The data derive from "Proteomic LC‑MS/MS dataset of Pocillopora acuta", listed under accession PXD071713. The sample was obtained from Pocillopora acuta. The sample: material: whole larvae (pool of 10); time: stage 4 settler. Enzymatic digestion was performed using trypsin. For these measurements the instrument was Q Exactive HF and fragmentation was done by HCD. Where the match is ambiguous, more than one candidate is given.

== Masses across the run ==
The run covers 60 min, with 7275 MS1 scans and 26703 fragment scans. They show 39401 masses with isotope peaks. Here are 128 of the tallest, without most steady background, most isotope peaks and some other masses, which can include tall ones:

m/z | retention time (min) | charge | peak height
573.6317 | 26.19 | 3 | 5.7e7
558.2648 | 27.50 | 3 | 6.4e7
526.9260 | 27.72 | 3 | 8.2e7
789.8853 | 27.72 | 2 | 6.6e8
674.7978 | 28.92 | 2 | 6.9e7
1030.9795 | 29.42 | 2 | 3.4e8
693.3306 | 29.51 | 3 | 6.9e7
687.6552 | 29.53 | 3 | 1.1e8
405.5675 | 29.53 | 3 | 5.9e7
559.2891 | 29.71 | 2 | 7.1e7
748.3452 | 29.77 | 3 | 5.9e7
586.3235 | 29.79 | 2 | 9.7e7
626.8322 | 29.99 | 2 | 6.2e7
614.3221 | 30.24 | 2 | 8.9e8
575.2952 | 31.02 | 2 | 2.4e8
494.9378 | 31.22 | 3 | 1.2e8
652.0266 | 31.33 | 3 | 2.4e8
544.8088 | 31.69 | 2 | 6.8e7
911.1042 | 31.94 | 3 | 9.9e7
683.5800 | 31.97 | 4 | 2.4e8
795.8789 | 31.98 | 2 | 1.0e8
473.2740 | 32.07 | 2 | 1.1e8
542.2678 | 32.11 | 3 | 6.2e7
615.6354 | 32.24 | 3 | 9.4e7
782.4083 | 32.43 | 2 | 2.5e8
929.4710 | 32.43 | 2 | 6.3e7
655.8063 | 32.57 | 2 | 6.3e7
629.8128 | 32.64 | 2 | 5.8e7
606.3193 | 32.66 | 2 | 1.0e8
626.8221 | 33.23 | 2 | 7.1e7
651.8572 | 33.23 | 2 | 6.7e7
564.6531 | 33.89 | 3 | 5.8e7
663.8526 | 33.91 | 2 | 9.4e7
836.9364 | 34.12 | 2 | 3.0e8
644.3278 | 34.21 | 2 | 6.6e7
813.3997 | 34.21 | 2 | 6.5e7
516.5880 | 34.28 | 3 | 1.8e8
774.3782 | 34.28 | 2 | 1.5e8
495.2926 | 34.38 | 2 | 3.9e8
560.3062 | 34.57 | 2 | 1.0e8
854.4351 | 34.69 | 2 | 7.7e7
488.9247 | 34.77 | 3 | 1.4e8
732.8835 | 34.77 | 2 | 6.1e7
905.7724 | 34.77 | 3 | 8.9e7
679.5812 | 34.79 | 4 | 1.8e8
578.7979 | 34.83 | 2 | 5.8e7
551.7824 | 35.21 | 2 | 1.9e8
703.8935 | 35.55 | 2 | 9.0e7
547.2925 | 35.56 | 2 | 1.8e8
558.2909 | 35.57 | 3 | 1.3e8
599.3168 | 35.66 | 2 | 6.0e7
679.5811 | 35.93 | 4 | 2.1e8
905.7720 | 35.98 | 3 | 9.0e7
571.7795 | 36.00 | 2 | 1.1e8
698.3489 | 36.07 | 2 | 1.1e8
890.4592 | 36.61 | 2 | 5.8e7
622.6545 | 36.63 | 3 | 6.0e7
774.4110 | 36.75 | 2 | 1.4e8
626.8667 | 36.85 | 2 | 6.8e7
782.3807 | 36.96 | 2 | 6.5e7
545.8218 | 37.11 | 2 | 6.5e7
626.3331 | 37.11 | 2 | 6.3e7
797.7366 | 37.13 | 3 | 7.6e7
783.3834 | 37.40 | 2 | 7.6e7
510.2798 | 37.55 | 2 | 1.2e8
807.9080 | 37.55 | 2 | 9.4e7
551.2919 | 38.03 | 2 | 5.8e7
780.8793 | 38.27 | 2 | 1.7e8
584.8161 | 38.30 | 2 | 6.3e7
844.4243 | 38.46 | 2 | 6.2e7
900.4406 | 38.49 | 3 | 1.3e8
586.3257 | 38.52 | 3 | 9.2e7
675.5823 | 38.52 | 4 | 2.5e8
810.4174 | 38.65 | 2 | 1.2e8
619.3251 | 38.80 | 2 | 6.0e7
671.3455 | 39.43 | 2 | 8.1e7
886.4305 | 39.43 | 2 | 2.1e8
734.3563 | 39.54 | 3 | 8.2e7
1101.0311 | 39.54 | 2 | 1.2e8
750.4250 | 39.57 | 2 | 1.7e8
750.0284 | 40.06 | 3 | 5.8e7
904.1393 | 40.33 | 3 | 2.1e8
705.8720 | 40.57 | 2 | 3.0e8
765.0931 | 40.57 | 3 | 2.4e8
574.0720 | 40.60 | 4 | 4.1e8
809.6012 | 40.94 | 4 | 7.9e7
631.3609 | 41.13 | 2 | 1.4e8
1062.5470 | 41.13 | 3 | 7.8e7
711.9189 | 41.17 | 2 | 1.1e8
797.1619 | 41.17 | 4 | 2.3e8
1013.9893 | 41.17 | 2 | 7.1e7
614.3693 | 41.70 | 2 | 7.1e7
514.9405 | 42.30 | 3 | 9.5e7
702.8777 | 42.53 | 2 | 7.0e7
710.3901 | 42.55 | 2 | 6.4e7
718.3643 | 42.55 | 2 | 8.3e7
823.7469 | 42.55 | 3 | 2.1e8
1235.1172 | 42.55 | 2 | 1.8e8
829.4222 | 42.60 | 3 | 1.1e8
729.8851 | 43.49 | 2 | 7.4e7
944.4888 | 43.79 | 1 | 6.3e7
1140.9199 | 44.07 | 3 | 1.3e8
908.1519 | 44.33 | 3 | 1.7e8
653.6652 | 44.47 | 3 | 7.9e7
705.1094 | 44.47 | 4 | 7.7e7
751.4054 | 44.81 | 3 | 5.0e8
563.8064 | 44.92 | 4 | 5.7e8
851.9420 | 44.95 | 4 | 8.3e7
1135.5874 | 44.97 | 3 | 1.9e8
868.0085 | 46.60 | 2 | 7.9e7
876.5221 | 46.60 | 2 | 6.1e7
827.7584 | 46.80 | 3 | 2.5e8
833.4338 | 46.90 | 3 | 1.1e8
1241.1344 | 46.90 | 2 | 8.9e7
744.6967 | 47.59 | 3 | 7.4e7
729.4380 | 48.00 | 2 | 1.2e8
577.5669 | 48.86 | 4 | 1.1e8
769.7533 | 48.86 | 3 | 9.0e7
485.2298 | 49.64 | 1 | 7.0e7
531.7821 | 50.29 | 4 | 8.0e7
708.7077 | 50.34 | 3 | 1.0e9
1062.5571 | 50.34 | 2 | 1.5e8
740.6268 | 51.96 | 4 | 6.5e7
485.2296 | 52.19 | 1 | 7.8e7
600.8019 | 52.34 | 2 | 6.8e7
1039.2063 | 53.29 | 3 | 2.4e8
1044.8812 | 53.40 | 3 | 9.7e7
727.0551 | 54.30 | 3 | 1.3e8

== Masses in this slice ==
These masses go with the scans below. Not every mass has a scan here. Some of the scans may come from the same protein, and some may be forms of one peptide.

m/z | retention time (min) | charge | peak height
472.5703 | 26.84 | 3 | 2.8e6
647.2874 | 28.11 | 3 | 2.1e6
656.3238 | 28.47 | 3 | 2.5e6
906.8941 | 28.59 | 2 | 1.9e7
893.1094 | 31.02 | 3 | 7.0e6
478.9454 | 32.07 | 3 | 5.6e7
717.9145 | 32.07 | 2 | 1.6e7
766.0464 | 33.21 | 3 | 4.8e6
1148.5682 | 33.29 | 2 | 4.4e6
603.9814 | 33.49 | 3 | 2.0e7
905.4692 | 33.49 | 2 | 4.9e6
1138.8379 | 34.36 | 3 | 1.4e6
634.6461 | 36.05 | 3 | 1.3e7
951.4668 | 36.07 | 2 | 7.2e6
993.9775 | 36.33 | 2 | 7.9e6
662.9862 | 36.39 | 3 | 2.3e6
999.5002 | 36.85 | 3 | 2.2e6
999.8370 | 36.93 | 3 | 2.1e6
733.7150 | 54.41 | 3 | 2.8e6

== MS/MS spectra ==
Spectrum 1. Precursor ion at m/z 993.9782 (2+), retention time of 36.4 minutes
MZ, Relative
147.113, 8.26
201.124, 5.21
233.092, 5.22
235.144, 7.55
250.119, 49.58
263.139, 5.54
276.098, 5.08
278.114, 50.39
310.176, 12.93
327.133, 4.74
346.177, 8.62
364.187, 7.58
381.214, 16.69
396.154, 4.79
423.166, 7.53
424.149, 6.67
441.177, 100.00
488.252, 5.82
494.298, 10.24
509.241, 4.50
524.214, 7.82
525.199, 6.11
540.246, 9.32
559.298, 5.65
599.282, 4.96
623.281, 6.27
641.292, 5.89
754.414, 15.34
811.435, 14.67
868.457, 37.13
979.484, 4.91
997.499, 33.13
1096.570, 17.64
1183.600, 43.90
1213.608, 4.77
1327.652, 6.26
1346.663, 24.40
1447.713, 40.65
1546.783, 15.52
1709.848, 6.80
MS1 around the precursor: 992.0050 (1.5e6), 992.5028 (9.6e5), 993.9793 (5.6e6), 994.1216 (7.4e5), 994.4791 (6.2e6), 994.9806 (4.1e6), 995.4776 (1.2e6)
Candidates: {"NYYVTYSVEGGPYLAYK": "near certain"}
From: F5/8 type C domain-containing protein (PMEA_00001637, A0AAU9WC68, Pocillopora meandrina)
Interpreted peaks: 147.113 -> y1, 310.176 -> y2, 381.214 -> y3, 494.298 -> y4, 754.414 -> y6, 811.435 -> y7, 868.457 -> y8, 997.499 -> y9, 1096.570 -> y10, 1183.600 -> y11, 1346.663 -> y12, 1447.713 -> y13, 1546.783 -> y14, 1709.848 -> y15, 278.114 -> b2, 441.177 -> b3, 540.246 -> b4, 641.292 -> b5, 364.187 -> y3-NH3, 979.484 -> y9-H2O, 423.166 -> b3-H2O, 424.149 -> b3-NH3, 623.281 -> b5-H2O, 250.119 -> a2, 201.124 -> int(VT), 235.144 -> int(YV-CO), 263.139 -> int(YV), 327.133 -> int(YY)

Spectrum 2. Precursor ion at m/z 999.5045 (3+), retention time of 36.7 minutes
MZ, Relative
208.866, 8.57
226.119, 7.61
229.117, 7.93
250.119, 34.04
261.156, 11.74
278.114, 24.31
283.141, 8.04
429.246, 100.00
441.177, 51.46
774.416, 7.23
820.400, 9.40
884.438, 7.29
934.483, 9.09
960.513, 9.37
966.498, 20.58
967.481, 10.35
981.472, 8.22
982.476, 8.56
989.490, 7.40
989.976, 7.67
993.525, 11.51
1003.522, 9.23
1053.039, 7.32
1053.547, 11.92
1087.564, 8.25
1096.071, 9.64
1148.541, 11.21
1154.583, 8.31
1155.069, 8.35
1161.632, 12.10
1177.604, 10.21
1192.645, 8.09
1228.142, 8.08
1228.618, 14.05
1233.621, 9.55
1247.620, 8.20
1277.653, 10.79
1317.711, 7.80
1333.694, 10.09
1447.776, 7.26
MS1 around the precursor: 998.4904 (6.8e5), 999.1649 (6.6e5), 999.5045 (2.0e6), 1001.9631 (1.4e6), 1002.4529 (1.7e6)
Candidates: {"NYYVTYSVEGGPYLAYKENQLIPANK picked at isotope +2": "very likely"}
From: F5/8 type C domain-containing protein (PMEA_00001637, A0AAU9WC68, Pocillopora meandrina)
Interpreted peaks: 261.156 -> y2, 429.246 -> y4, 1317.711 -> y11, 1096.071 -> y20 2+, 1177.604 -> y21 2+, 1228.142 -> y22 2+, 1277.653 -> y23 2+, 278.114 -> b2, 441.177 -> b3, 1087.564 -> y20-NH3 2+, 250.119 -> a2, 229.117 -> int(VE), 283.141 -> int(PAN)

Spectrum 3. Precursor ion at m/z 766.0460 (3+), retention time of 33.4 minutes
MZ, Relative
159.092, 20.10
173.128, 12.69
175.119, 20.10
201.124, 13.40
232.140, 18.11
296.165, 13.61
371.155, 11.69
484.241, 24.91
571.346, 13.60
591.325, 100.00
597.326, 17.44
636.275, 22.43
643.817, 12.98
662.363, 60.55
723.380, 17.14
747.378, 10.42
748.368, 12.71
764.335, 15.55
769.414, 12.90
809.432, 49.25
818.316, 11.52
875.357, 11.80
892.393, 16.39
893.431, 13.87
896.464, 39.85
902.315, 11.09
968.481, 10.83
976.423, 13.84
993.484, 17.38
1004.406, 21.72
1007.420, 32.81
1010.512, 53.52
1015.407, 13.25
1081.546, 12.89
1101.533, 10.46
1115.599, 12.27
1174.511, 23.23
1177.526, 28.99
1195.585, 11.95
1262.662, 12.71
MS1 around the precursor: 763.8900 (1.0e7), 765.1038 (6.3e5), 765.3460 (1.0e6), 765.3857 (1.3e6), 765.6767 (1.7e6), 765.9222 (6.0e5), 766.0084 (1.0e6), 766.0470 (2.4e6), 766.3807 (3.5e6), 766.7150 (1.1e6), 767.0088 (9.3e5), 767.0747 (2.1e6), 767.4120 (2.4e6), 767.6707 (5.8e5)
Candidates: {"IPDSAITASSSANANSFAPYVGR": "near certain"}
From: F5/8 type C domain-containing protein (PMEA_00001637, A0AAU9WC68, Pocillopora meandrina)
Interpreted peaks: 175.119 -> y1, 232.140 -> y2, 591.325 -> y5, 296.165 -> y5 2+, 662.363 -> y6, 809.432 -> y7, 896.464 -> y8, 1010.512 -> y9, 1081.546 -> y10, 1195.585 -> y11, 484.241 -> b5, 597.326 -> b6, 769.414 -> b8, 993.484 -> y9-NH3, 371.155 -> int(PDSA)

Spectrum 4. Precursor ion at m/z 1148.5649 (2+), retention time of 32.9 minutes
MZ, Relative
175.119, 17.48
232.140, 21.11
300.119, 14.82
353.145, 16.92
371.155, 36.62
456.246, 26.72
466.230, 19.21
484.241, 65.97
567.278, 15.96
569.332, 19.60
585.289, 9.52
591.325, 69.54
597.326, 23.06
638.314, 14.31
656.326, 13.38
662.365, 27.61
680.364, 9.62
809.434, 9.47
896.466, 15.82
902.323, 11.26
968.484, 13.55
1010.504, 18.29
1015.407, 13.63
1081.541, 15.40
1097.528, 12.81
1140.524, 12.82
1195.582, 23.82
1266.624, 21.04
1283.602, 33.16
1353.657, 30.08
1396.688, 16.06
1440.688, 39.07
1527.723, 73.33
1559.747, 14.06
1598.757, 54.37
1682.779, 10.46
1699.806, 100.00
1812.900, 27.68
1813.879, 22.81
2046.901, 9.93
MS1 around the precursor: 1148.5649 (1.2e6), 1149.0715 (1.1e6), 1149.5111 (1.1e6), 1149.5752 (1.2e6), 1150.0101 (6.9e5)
The same neutral mass as scan 3, at another charge and at about the same time. Recurring here: scan 3's y2, y5, y6, y7, y8, y9, y10 and y11.
Candidates: {"IPDSAITASSSANANSFAPYVGR": "near certain"}
From: F5/8 type C domain-containing protein (PMEA_00001637, A0AAU9WC68, Pocillopora meandrina)
Interpreted peaks: 175.119 -> y1, 232.140 -> y2, 591.325 -> y5, 662.365 -> y6, 809.434 -> y7, 896.466 -> y8, 1010.504 -> y9, 1081.541 -> y10, 1195.582 -> y11, 1266.624 -> y12, 1353.657 -> y13, 1440.688 -> y14, 1527.723 -> y15, 1598.757 -> y16, 1699.806 -> y17, 1812.900 -> y18, 484.241 -> b5, 597.326 -> b6, 1682.779 -> y17-NH3, 466.230 -> b5-H2O, 680.364 -> b7-H2O, 456.246 -> a5, 569.332 -> a6, 300.119 -> int(PDS), 371.155 -> int(PDSA), 585.289 -> int(PDSAIT)

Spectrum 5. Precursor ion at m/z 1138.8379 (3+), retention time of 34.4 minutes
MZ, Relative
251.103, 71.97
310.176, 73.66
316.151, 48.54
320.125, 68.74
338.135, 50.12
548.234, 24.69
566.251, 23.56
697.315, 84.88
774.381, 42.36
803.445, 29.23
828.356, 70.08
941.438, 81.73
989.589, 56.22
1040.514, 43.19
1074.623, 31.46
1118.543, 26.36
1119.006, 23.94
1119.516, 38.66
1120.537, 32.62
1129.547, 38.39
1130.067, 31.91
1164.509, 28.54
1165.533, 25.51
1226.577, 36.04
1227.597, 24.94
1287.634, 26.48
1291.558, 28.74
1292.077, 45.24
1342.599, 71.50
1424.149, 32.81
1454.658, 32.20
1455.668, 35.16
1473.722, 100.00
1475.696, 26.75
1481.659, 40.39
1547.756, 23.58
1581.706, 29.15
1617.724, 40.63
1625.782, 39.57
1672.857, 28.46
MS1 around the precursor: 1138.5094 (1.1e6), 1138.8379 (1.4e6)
Candidates: {"SYSLDYTTEDGGEFTKYNNGEVLMGNTDYK picked at isotope +3": "very likely"}
From: F5/8 type C domain-containing protein (PMEA_00001637, A0AAU9WC68, Pocillopora meandrina)
Interpreted peaks: 310.176 -> y2, 697.315 -> y6, 828.356 -> y7, 941.438 -> y8, 1040.514 -> y9, 1226.577 -> y11, 1454.658 -> y13, 1617.724 -> y14, 1119.006 -> y20 2+, 251.103 -> b2, 338.135 -> b3, 566.251 -> b5, 320.125 -> b3-H2O, 548.234 -> b5-H2O, 316.151 -> int(SLD), 1119.516 -> y20 2+ isotope, 1455.668 -> y13 isotope

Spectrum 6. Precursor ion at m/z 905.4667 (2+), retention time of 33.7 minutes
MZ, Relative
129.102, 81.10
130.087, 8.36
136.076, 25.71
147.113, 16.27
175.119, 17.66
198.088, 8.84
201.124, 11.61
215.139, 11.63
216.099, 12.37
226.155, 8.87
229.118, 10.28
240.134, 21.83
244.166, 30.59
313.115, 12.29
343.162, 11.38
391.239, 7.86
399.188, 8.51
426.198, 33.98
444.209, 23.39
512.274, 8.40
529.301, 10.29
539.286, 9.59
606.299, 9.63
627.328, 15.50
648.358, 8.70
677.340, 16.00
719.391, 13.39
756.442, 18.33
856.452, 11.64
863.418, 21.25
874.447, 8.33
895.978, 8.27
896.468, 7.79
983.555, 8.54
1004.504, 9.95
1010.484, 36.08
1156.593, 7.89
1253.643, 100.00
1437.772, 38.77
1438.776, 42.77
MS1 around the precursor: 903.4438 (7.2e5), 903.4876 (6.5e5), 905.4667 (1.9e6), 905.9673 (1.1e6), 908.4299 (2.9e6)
Candidates: {"LDNTLPSNVHAAWFPK": "near certain"}
From: F5/8 type C domain-containing protein (PMEA_00001637, A0AAU9WC68, Pocillopora meandrina)
Interpreted peaks: 147.113 -> y1, 244.166 -> y2, 391.239 -> y3, 648.358 -> y5, 719.391 -> y6, 856.452 -> y7, 1156.593 -> y10, 1253.643 -> y11, 627.328 -> y11 2+, 229.118 -> b2, 343.162 -> b3, 444.209 -> b4, 129.102 -> y1-H2O, 130.087 -> y1-NH3, 226.155 -> y2-H2O, 426.198 -> b4-H2O, 539.286 -> b5-H2O, 201.124 -> a2, 896.468 -> precursor-H2O 2+, 198.088 -> int(NT-H2O), 215.139 -> int(TL), 216.099 -> int(NT), 606.299 -> int(PSNVHA)

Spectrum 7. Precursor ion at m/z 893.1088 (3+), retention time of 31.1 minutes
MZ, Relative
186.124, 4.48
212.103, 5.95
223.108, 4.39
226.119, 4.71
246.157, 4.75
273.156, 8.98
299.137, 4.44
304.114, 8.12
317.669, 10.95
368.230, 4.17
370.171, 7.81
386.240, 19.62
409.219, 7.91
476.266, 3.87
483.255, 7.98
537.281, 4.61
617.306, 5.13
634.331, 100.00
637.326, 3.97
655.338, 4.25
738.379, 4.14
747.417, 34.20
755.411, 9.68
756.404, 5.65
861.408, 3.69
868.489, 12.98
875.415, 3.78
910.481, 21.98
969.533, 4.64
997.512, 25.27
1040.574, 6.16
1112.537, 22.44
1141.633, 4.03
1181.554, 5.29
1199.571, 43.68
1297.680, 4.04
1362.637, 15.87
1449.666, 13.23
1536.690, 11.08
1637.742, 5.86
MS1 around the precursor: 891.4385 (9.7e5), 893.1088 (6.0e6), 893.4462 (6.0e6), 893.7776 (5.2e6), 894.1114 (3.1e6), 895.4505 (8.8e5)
Candidates: {"SGKIPNSAITATSSYSDSYLPQYAR": "near certain"}
From: F5/8 type C domain-containing protein (PMEA_00001637, A0AAU9WC68, Pocillopora meandrina)
Interpreted peaks: 246.157 -> y2, 409.219 -> y3, 537.281 -> y4, 634.331 -> y5, 317.669 -> y5 2+, 747.417 -> y6, 910.481 -> y7, 997.512 -> y8, 1112.537 -> y9, 1199.571 -> y10, 1362.637 -> y11, 1449.666 -> y12, 1536.690 -> y13, 1637.742 -> y14, 273.156 -> b3, 386.240 -> b4, 755.411 -> b8, 868.489 -> b9, 969.533 -> b10, 1040.574 -> b11, 1141.633 -> b12, 617.306 -> y5-NH3, 1181.554 -> y10-H2O, 368.230 -> b4-H2O, 738.379 -> b8-NH3, 476.266 -> b10-H2O 2+, 1297.680 -> b14-H2O, 875.415 -> b18-H2O 2+, 186.124 -> int(GK), 212.103 -> int(PN), 226.119 -> int(PQ), 299.137 -> int(PNS), 370.171 -> int(PNSA), 483.255 -> int(PNSAI)

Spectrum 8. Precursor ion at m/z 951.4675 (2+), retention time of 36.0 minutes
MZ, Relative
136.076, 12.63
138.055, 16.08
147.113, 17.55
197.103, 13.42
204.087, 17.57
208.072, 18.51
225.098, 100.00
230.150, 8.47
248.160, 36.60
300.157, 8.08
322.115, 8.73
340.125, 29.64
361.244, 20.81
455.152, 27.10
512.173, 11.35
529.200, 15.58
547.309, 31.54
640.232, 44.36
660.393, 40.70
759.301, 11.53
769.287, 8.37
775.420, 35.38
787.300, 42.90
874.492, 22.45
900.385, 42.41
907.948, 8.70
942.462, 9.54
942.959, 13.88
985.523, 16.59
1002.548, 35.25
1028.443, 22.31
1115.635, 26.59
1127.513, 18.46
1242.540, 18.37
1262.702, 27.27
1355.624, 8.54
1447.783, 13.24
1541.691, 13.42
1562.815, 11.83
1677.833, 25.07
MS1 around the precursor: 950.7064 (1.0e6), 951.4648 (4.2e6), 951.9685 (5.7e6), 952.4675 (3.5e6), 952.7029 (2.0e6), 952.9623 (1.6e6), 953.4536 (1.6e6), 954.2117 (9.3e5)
Candidates: {"SHDDGQFIQVDLGEITK": "near certain"}
From: F5/8 type C domain-containing protein (PMEA_00001637, A0AAU9WC68, Pocillopora meandrina)
Interpreted peaks: 147.113 -> y1, 248.160 -> y2, 361.244 -> y3, 547.309 -> y5, 660.393 -> y6, 775.420 -> y7, 874.492 -> y8, 1002.548 -> y9, 1115.635 -> y10, 1262.702 -> y11, 1447.783 -> y13, 1562.815 -> y14, 1677.833 -> y15, 907.948 -> y16 2+, 225.098 -> b2, 340.125 -> b3, 455.152 -> b4, 512.173 -> b5, 640.232 -> b6, 787.300 -> b7, 900.385 -> b8, 1028.443 -> b9, 1127.513 -> b10, 1242.540 -> b11, 1355.624 -> b12, 1541.691 -> b14, 230.150 -> y2-H2O, 985.523 -> y9-NH3, 322.115 -> b3-H2O, 769.287 -> b7-H2O, 197.103 -> a2, 759.301 -> a7, 942.462 -> precursor-H2O 2+, 942.959 -> precursor-NH3 2+, 300.157 -> int(LGE)

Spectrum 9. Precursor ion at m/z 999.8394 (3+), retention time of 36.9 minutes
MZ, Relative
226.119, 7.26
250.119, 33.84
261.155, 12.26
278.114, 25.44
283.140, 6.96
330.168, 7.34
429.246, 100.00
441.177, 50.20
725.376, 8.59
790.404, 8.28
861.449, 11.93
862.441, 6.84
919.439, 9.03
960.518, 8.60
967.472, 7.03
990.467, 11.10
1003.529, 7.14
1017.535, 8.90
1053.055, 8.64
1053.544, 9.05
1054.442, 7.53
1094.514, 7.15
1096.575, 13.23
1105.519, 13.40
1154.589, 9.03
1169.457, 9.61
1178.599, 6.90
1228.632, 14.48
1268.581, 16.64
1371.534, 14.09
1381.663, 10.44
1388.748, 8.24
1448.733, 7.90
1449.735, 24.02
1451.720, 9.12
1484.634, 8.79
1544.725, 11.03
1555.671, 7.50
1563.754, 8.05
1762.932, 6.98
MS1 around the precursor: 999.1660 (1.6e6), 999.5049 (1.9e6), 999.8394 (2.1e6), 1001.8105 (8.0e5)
Candidates: {"NYYVTYSVEGGPYLAYKEN(deam)QLIPANK picked at isotope +2": "toss-up", "NYYVTYSVEGGPYLAYKENQ(deam)LIPANK picked at isotope +2": "long shot", "NYYVTYSVEGGPYLAYKENQLIPANK picked at isotope +3": "long shot"}
Deamidation and a 13C precursor both add about 1 Da.
From: F5/8 type C domain-containing protein (PMEA_00001637, A0AAU9WC68, Pocillopora meandrina)
Interpreted peaks (best match): 261.155 -> y2, 429.246 -> y4, 1762.932 -> y15, 1003.529 -> y18 2+, 1053.055 -> y19 2+, 1096.575 -> y20 2+, 1228.632 -> y22 2+, 278.114 -> b2, 441.177 -> b3, 990.467 -> b8, 250.119 -> a2, 283.140 -> int(PAN)

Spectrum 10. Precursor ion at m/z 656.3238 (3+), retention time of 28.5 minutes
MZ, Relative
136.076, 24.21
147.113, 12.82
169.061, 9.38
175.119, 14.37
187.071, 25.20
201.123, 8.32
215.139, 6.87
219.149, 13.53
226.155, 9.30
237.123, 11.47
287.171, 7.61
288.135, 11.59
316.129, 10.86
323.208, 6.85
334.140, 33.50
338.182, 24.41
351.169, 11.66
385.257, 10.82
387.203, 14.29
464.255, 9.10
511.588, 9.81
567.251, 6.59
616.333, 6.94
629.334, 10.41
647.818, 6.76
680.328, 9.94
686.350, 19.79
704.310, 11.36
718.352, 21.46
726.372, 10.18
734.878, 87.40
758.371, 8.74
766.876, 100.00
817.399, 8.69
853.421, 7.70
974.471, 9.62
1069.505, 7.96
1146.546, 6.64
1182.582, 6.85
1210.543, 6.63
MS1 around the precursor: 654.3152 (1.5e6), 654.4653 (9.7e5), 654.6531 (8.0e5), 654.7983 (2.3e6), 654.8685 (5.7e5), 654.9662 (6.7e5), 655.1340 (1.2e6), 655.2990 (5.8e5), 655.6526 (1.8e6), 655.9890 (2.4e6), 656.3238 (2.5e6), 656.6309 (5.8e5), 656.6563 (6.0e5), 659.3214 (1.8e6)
Candidates: {"EGFVPPKLEC(cam)QSELGM(ox)K picked at isotope +2": "near certain"}
From: F5/8 type C domain-containing protein (PMEA_00001637, A0AAU9WC68, Pocillopora meandrina)
Interpreted peaks: 147.113 -> y1, 351.169 -> y3, 464.255 -> y4, 680.328 -> y6, 1210.543 -> y10, 718.352 -> y12 2+, 766.876 -> y13 2+, 187.071 -> b2, 334.140 -> b3, 287.171 -> y3-CH4SO, 616.333 -> y6-CH4SO, 1146.546 -> y10-CH4SO, 686.350 -> y12-CH4SO 2+, 734.878 -> y13-CH4SO 2+, 169.061 -> b2-H2O, 316.129 -> b3-H2O, 226.155 -> int(PK), 323.208 -> int(PPK)

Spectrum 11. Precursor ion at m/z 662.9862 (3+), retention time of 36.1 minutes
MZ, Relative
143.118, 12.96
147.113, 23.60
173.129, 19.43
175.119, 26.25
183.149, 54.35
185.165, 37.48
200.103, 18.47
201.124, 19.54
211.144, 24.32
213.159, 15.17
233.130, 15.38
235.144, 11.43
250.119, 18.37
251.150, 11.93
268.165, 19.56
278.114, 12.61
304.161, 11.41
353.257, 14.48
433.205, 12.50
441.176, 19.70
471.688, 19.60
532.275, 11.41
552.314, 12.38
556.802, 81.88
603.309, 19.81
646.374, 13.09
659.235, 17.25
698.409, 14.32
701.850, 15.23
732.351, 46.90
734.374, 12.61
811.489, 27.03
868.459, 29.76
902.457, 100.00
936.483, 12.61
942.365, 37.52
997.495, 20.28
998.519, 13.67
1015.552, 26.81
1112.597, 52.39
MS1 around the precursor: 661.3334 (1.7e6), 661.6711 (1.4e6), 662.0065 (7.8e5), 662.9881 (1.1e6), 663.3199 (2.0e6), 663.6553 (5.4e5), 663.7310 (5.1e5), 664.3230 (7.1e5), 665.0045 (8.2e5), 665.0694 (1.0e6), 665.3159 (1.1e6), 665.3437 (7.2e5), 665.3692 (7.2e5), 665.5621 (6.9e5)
The same neutral mass as scan 1, at another charge and at about the same time. The peaks in common include scan 1's b2, b3, y1, y8 and y9.
Candidates: {"NYYVTYSVEGGPYLAYK": "very likely"}
From: F5/8 type C domain-containing protein (PMEA_00001637, A0AAU9WC68, Pocillopora meandrina)
Interpreted peaks: 147.113 -> y1, 868.459 -> y8, 997.495 -> y9, 278.114 -> b2, 441.176 -> b3, 250.119 -> a2

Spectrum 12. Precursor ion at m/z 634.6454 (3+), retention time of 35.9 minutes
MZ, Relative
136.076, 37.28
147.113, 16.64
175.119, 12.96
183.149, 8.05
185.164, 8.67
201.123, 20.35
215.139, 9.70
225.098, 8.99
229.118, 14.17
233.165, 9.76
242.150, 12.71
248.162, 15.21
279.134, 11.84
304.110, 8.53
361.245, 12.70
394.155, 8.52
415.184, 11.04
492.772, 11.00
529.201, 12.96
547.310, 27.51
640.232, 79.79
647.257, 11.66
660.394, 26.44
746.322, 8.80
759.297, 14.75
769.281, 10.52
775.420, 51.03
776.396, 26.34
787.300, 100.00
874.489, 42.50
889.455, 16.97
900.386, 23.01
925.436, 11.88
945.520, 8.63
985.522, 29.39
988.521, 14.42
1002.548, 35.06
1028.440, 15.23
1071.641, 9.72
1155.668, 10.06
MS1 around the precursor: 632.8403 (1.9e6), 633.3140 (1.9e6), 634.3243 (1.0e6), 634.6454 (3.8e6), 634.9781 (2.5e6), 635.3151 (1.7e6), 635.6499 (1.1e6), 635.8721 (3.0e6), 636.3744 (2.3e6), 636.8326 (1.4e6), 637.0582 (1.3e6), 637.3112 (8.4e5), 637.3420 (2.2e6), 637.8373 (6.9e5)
Same neutral mass as scan 8, in a different charge state and at about the same time. Shared peaks include that scan's y1, y2, y3, y5, y6, y7, y8 and y9.
Candidates: {"SHDDGQFIQVDLGEITK": "near certain"}
From: F5/8 type C domain-containing protein (PMEA_00001637, A0AAU9WC68, Pocillopora meandrina)
Interpreted peaks: 147.113 -> y1, 248.162 -> y2, 361.245 -> y3, 547.310 -> y5, 660.394 -> y6, 775.420 -> y7, 874.489 -> y8, 1002.548 -> y9, 225.098 -> b2, 640.232 -> b6, 787.300 -> b7, 394.155 -> b7 2+, 900.386 -> b8, 1028.440 -> b9, 985.522 -> y9-NH3, 492.772 -> y9-H2O 2+, 201.123 -> int(DL-CO), 215.139 -> int(IT), 229.118 -> int(DL), 242.150 -> int(IQ), 415.184 -> int(DLGE)

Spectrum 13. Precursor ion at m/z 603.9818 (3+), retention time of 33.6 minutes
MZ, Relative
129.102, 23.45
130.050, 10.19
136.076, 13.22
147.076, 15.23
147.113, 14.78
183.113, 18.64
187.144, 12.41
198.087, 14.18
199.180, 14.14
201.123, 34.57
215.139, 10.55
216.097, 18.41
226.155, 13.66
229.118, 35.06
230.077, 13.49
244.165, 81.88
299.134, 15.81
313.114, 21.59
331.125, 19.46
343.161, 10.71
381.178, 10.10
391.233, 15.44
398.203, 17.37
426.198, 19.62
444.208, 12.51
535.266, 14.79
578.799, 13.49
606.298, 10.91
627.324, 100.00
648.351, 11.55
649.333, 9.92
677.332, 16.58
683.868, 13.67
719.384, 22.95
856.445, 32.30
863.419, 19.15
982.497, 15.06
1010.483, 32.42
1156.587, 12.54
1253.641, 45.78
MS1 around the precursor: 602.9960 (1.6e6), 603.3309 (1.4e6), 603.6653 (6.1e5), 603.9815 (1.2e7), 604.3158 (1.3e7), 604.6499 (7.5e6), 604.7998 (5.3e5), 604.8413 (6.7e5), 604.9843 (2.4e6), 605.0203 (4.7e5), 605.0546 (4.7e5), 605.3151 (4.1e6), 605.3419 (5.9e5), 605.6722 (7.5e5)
Same neutral mass as scan 6, in a different charge state and at about the same time. The peaks in common include that scan's y2, y3, y5, y6, y7, y10, y11 and y11 2+.
Candidates: {"LDNTLPSNVHAAWFPK": "near certain"}
From: F5/8 type C domain-containing protein (PMEA_00001637, A0AAU9WC68, Pocillopora meandrina)
Interpreted peaks: 147.113 -> y1, 244.165 -> y2, 391.233 -> y3, 648.351 -> y5, 719.384 -> y6, 856.445 -> y7, 1156.587 -> y10, 578.799 -> y10 2+, 1253.641 -> y11, 627.324 -> y11 2+, 683.868 -> y12 2+, 229.118 -> b2, 343.161 -> b3, 444.208 -> b4, 129.102 -> y1-H2O, 226.155 -> y2-H2O, 426.198 -> b4-H2O, 201.123 -> a2, 187.144 -> int(TL-CO), 198.087 -> int(NT-H2O), 215.139 -> int(TL), 216.097 -> int(NT), 230.077 -> int(DN), 299.134 -> int(PSN), 313.114 -> int(DNT-H2O), 331.125 -> int(DNT), 398.203 -> int(PSNV), 606.298 -> int(PSNVHA)

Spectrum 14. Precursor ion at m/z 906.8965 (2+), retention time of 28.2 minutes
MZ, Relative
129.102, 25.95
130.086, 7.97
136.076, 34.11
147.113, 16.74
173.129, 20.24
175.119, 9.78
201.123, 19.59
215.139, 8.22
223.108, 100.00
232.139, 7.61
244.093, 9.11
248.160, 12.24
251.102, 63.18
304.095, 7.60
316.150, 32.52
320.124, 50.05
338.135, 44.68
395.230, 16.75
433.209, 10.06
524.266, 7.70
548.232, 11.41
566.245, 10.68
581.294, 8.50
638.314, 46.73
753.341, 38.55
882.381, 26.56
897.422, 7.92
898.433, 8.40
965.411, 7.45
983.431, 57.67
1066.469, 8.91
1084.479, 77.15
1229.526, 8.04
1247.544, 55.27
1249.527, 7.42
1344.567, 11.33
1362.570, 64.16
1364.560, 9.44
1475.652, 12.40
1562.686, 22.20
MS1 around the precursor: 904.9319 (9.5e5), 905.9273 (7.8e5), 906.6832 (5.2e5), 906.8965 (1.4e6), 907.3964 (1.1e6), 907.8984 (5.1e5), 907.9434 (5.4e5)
Candidates: {"SYSLDYTTEDGGEFTK": "near certain"}
From: F5/8 type C domain-containing protein (PMEA_00001637, A0AAU9WC68, Pocillopora meandrina)
Interpreted peaks: 147.113 -> y1, 248.160 -> y2, 395.230 -> y3, 524.266 -> y4, 581.294 -> y5, 638.314 -> y6, 753.341 -> y7, 882.381 -> y8, 983.431 -> y9, 1084.479 -> y10, 1247.544 -> y11, 1362.570 -> y12, 1475.652 -> y13, 1562.686 -> y14, 251.102 -> b2, 338.135 -> b3, 566.245 -> b5, 129.102 -> y1-H2O, 130.086 -> y1-NH3, 1066.469 -> y10-H2O, 1229.526 -> y11-H2O, 1344.567 -> y12-H2O, 320.124 -> b3-H2O, 433.209 -> b4-H2O, 548.232 -> b5-H2O, 223.108 -> a2, 173.129 -> int(SL-CO), 201.123 -> int(SL), 244.093 -> int(GGE), 316.150 -> int(SLD), 136.076 -> immonium Y

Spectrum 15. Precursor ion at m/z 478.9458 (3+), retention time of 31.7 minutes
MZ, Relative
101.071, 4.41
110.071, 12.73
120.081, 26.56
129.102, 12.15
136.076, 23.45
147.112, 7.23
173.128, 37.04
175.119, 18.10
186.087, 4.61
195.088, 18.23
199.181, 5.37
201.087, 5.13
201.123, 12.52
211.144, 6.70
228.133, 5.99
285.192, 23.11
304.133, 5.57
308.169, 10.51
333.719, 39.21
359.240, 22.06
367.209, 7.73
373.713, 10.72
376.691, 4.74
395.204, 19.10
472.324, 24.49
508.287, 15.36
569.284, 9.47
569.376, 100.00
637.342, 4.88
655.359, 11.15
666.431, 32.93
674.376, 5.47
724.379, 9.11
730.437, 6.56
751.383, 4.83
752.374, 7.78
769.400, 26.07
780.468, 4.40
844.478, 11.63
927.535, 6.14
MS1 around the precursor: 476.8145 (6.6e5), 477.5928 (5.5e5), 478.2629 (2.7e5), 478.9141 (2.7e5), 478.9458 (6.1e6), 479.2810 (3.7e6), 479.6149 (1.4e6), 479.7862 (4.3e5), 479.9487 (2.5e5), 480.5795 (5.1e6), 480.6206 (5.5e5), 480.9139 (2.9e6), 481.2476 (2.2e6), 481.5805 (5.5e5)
Candidates: {"TVGHIFNPPIIAR": "near certain"}
From: F5/8 type C domain-containing protein (PMEA_00001637, A0AAU9WC68, Pocillopora meandrina)
Interpreted peaks: 175.119 -> y1, 359.240 -> y3, 472.324 -> y4, 569.376 -> y5, 285.192 -> y5 2+, 666.431 -> y6, 333.719 -> y6 2+, 780.468 -> y7, 927.535 -> y8, 201.123 -> b2, 395.204 -> b4, 508.287 -> b5, 655.359 -> b6, 769.400 -> b7, 637.342 -> b6-H2O, 751.383 -> b7-H2O, 752.374 -> b7-NH3, 376.691 -> b7-NH3 2+, 173.128 -> a2, 367.209 -> a4, 195.088 -> int(GH), 211.144 -> int(PI), 308.169 -> int(GHI), 110.071 -> immonium H, 120.081 -> immonium F

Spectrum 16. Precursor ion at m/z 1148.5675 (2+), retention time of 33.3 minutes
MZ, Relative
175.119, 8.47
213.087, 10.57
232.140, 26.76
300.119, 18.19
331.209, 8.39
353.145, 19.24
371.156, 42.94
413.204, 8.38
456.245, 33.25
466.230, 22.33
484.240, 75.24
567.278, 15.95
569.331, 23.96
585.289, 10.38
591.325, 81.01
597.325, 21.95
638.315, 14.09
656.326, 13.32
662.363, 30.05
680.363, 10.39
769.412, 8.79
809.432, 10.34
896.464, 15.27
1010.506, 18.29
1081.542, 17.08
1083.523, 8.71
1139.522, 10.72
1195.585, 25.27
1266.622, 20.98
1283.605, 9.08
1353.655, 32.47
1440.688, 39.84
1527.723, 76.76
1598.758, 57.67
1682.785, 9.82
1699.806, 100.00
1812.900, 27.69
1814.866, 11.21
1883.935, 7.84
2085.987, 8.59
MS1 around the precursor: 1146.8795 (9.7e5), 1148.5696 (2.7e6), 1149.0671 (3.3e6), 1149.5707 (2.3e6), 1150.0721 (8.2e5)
Same neutral mass as scan 3, in a different charge state and at about the same time. The peaks in common include scan 3's y2, y5, y6, y7, y8, y9, y10 and y11.
Candidates: {"IPDSAITASSSANANSFAPYVGR": "near certain"}
From: F5/8 type C domain-containing protein (PMEA_00001637, A0AAU9WC68, Pocillopora meandrina)
Interpreted peaks: 175.119 -> y1, 232.140 -> y2, 331.209 -> y3, 591.325 -> y5, 662.363 -> y6, 809.432 -> y7, 896.464 -> y8, 1010.506 -> y9, 1081.542 -> y10, 1195.585 -> y11, 1266.622 -> y12, 1353.655 -> y13, 1440.688 -> y14, 1527.723 -> y15, 1598.758 -> y16, 1699.806 -> y17, 1812.900 -> y18, 1883.935 -> y19, 2085.987 -> y21, 413.204 -> b4, 484.240 -> b5, 597.325 -> b6, 769.412 -> b8, 1682.785 -> y17-NH3, 466.230 -> b5-H2O, 680.363 -> b7-H2O, 1083.523 -> b12-H2O, 456.245 -> a5, 569.331 -> a6, 213.087 -> int(PD), 300.119 -> int(PDS), 371.156 -> int(PDSA), 585.289 -> int(PDSAIT)

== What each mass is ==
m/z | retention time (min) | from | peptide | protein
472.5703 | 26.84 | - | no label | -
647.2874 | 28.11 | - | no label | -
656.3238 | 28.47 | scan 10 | EGFVPPKLEC(cam)QSELGM(ox)K picked at isotope +2 | F5/8 type C domain-containing protein (A0AAU9WC68)
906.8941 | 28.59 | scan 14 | SYSLDYTTEDGGEFTK | F5/8 type C domain-containing protein (A0AAU9WC68)
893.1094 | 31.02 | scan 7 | SGKIPNSAITATSSYSDSYLPQYAR | F5/8 type C domain-containing protein (A0AAU9WC68)
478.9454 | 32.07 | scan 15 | TVGHIFNPPIIAR | F5/8 type C domain-containing protein (A0AAU9WC68)
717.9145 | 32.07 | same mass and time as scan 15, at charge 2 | TVGHIFNPPIIAR | F5/8 type C domain-containing protein (A0AAU9WC68)
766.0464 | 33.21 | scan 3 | IPDSAITASSSANANSFAPYVGR | F5/8 type C domain-containing protein (A0AAU9WC68)
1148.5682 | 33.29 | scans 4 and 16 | IPDSAITASSSANANSFAPYVGR | F5/8 type C domain-containing protein (A0AAU9WC68)
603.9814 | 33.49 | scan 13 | LDNTLPSNVHAAWFPK | F5/8 type C domain-containing protein (A0AAU9WC68)
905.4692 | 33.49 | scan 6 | LDNTLPSNVHAAWFPK | F5/8 type C domain-containing protein (A0AAU9WC68)
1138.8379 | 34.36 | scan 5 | SYSLDYTTEDGGEFTKYNNGEVLMGNTDYK picked at isotope +3 | F5/8 type C domain-containing protein (A0AAU9WC68)
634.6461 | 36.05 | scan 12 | SHDDGQFIQVDLGEITK | F5/8 type C domain-containing protein (A0AAU9WC68)
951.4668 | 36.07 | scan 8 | SHDDGQFIQVDLGEITK | F5/8 type C domain-containing protein (A0AAU9WC68)
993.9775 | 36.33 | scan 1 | NYYVTYSVEGGPYLAYK | F5/8 type C domain-containing protein (A0AAU9WC68)
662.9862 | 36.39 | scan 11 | NYYVTYSVEGGPYLAYK | F5/8 type C domain-containing protein (A0AAU9WC68)
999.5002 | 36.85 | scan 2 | NYYVTYSVEGGPYLAYKENQLIPANK picked at isotope +2 | F5/8 type C domain-containing protein (A0AAU9WC68)
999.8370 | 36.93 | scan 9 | NYYVTYSVEGGPYLAYKEN(deam)QLIPANK picked at isotope +2 (uncertain) | F5/8 type C domain-containing protein (A0AAU9WC68)
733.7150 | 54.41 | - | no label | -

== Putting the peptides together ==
- Scans 1, 2, 3, 4, 5, 6, 7, 8, 9, 10, 11, 12, 13, 14, 15 and 16: 10 peptides of F5/8 type C domain-containing protein (PMEA_00001637, A0AAU9WC68, Pocillopora meandrina). These scans cover residues 722-751, 810-832, 954-1028, 1046-1071 and 1075-1087 of its 1774 residues.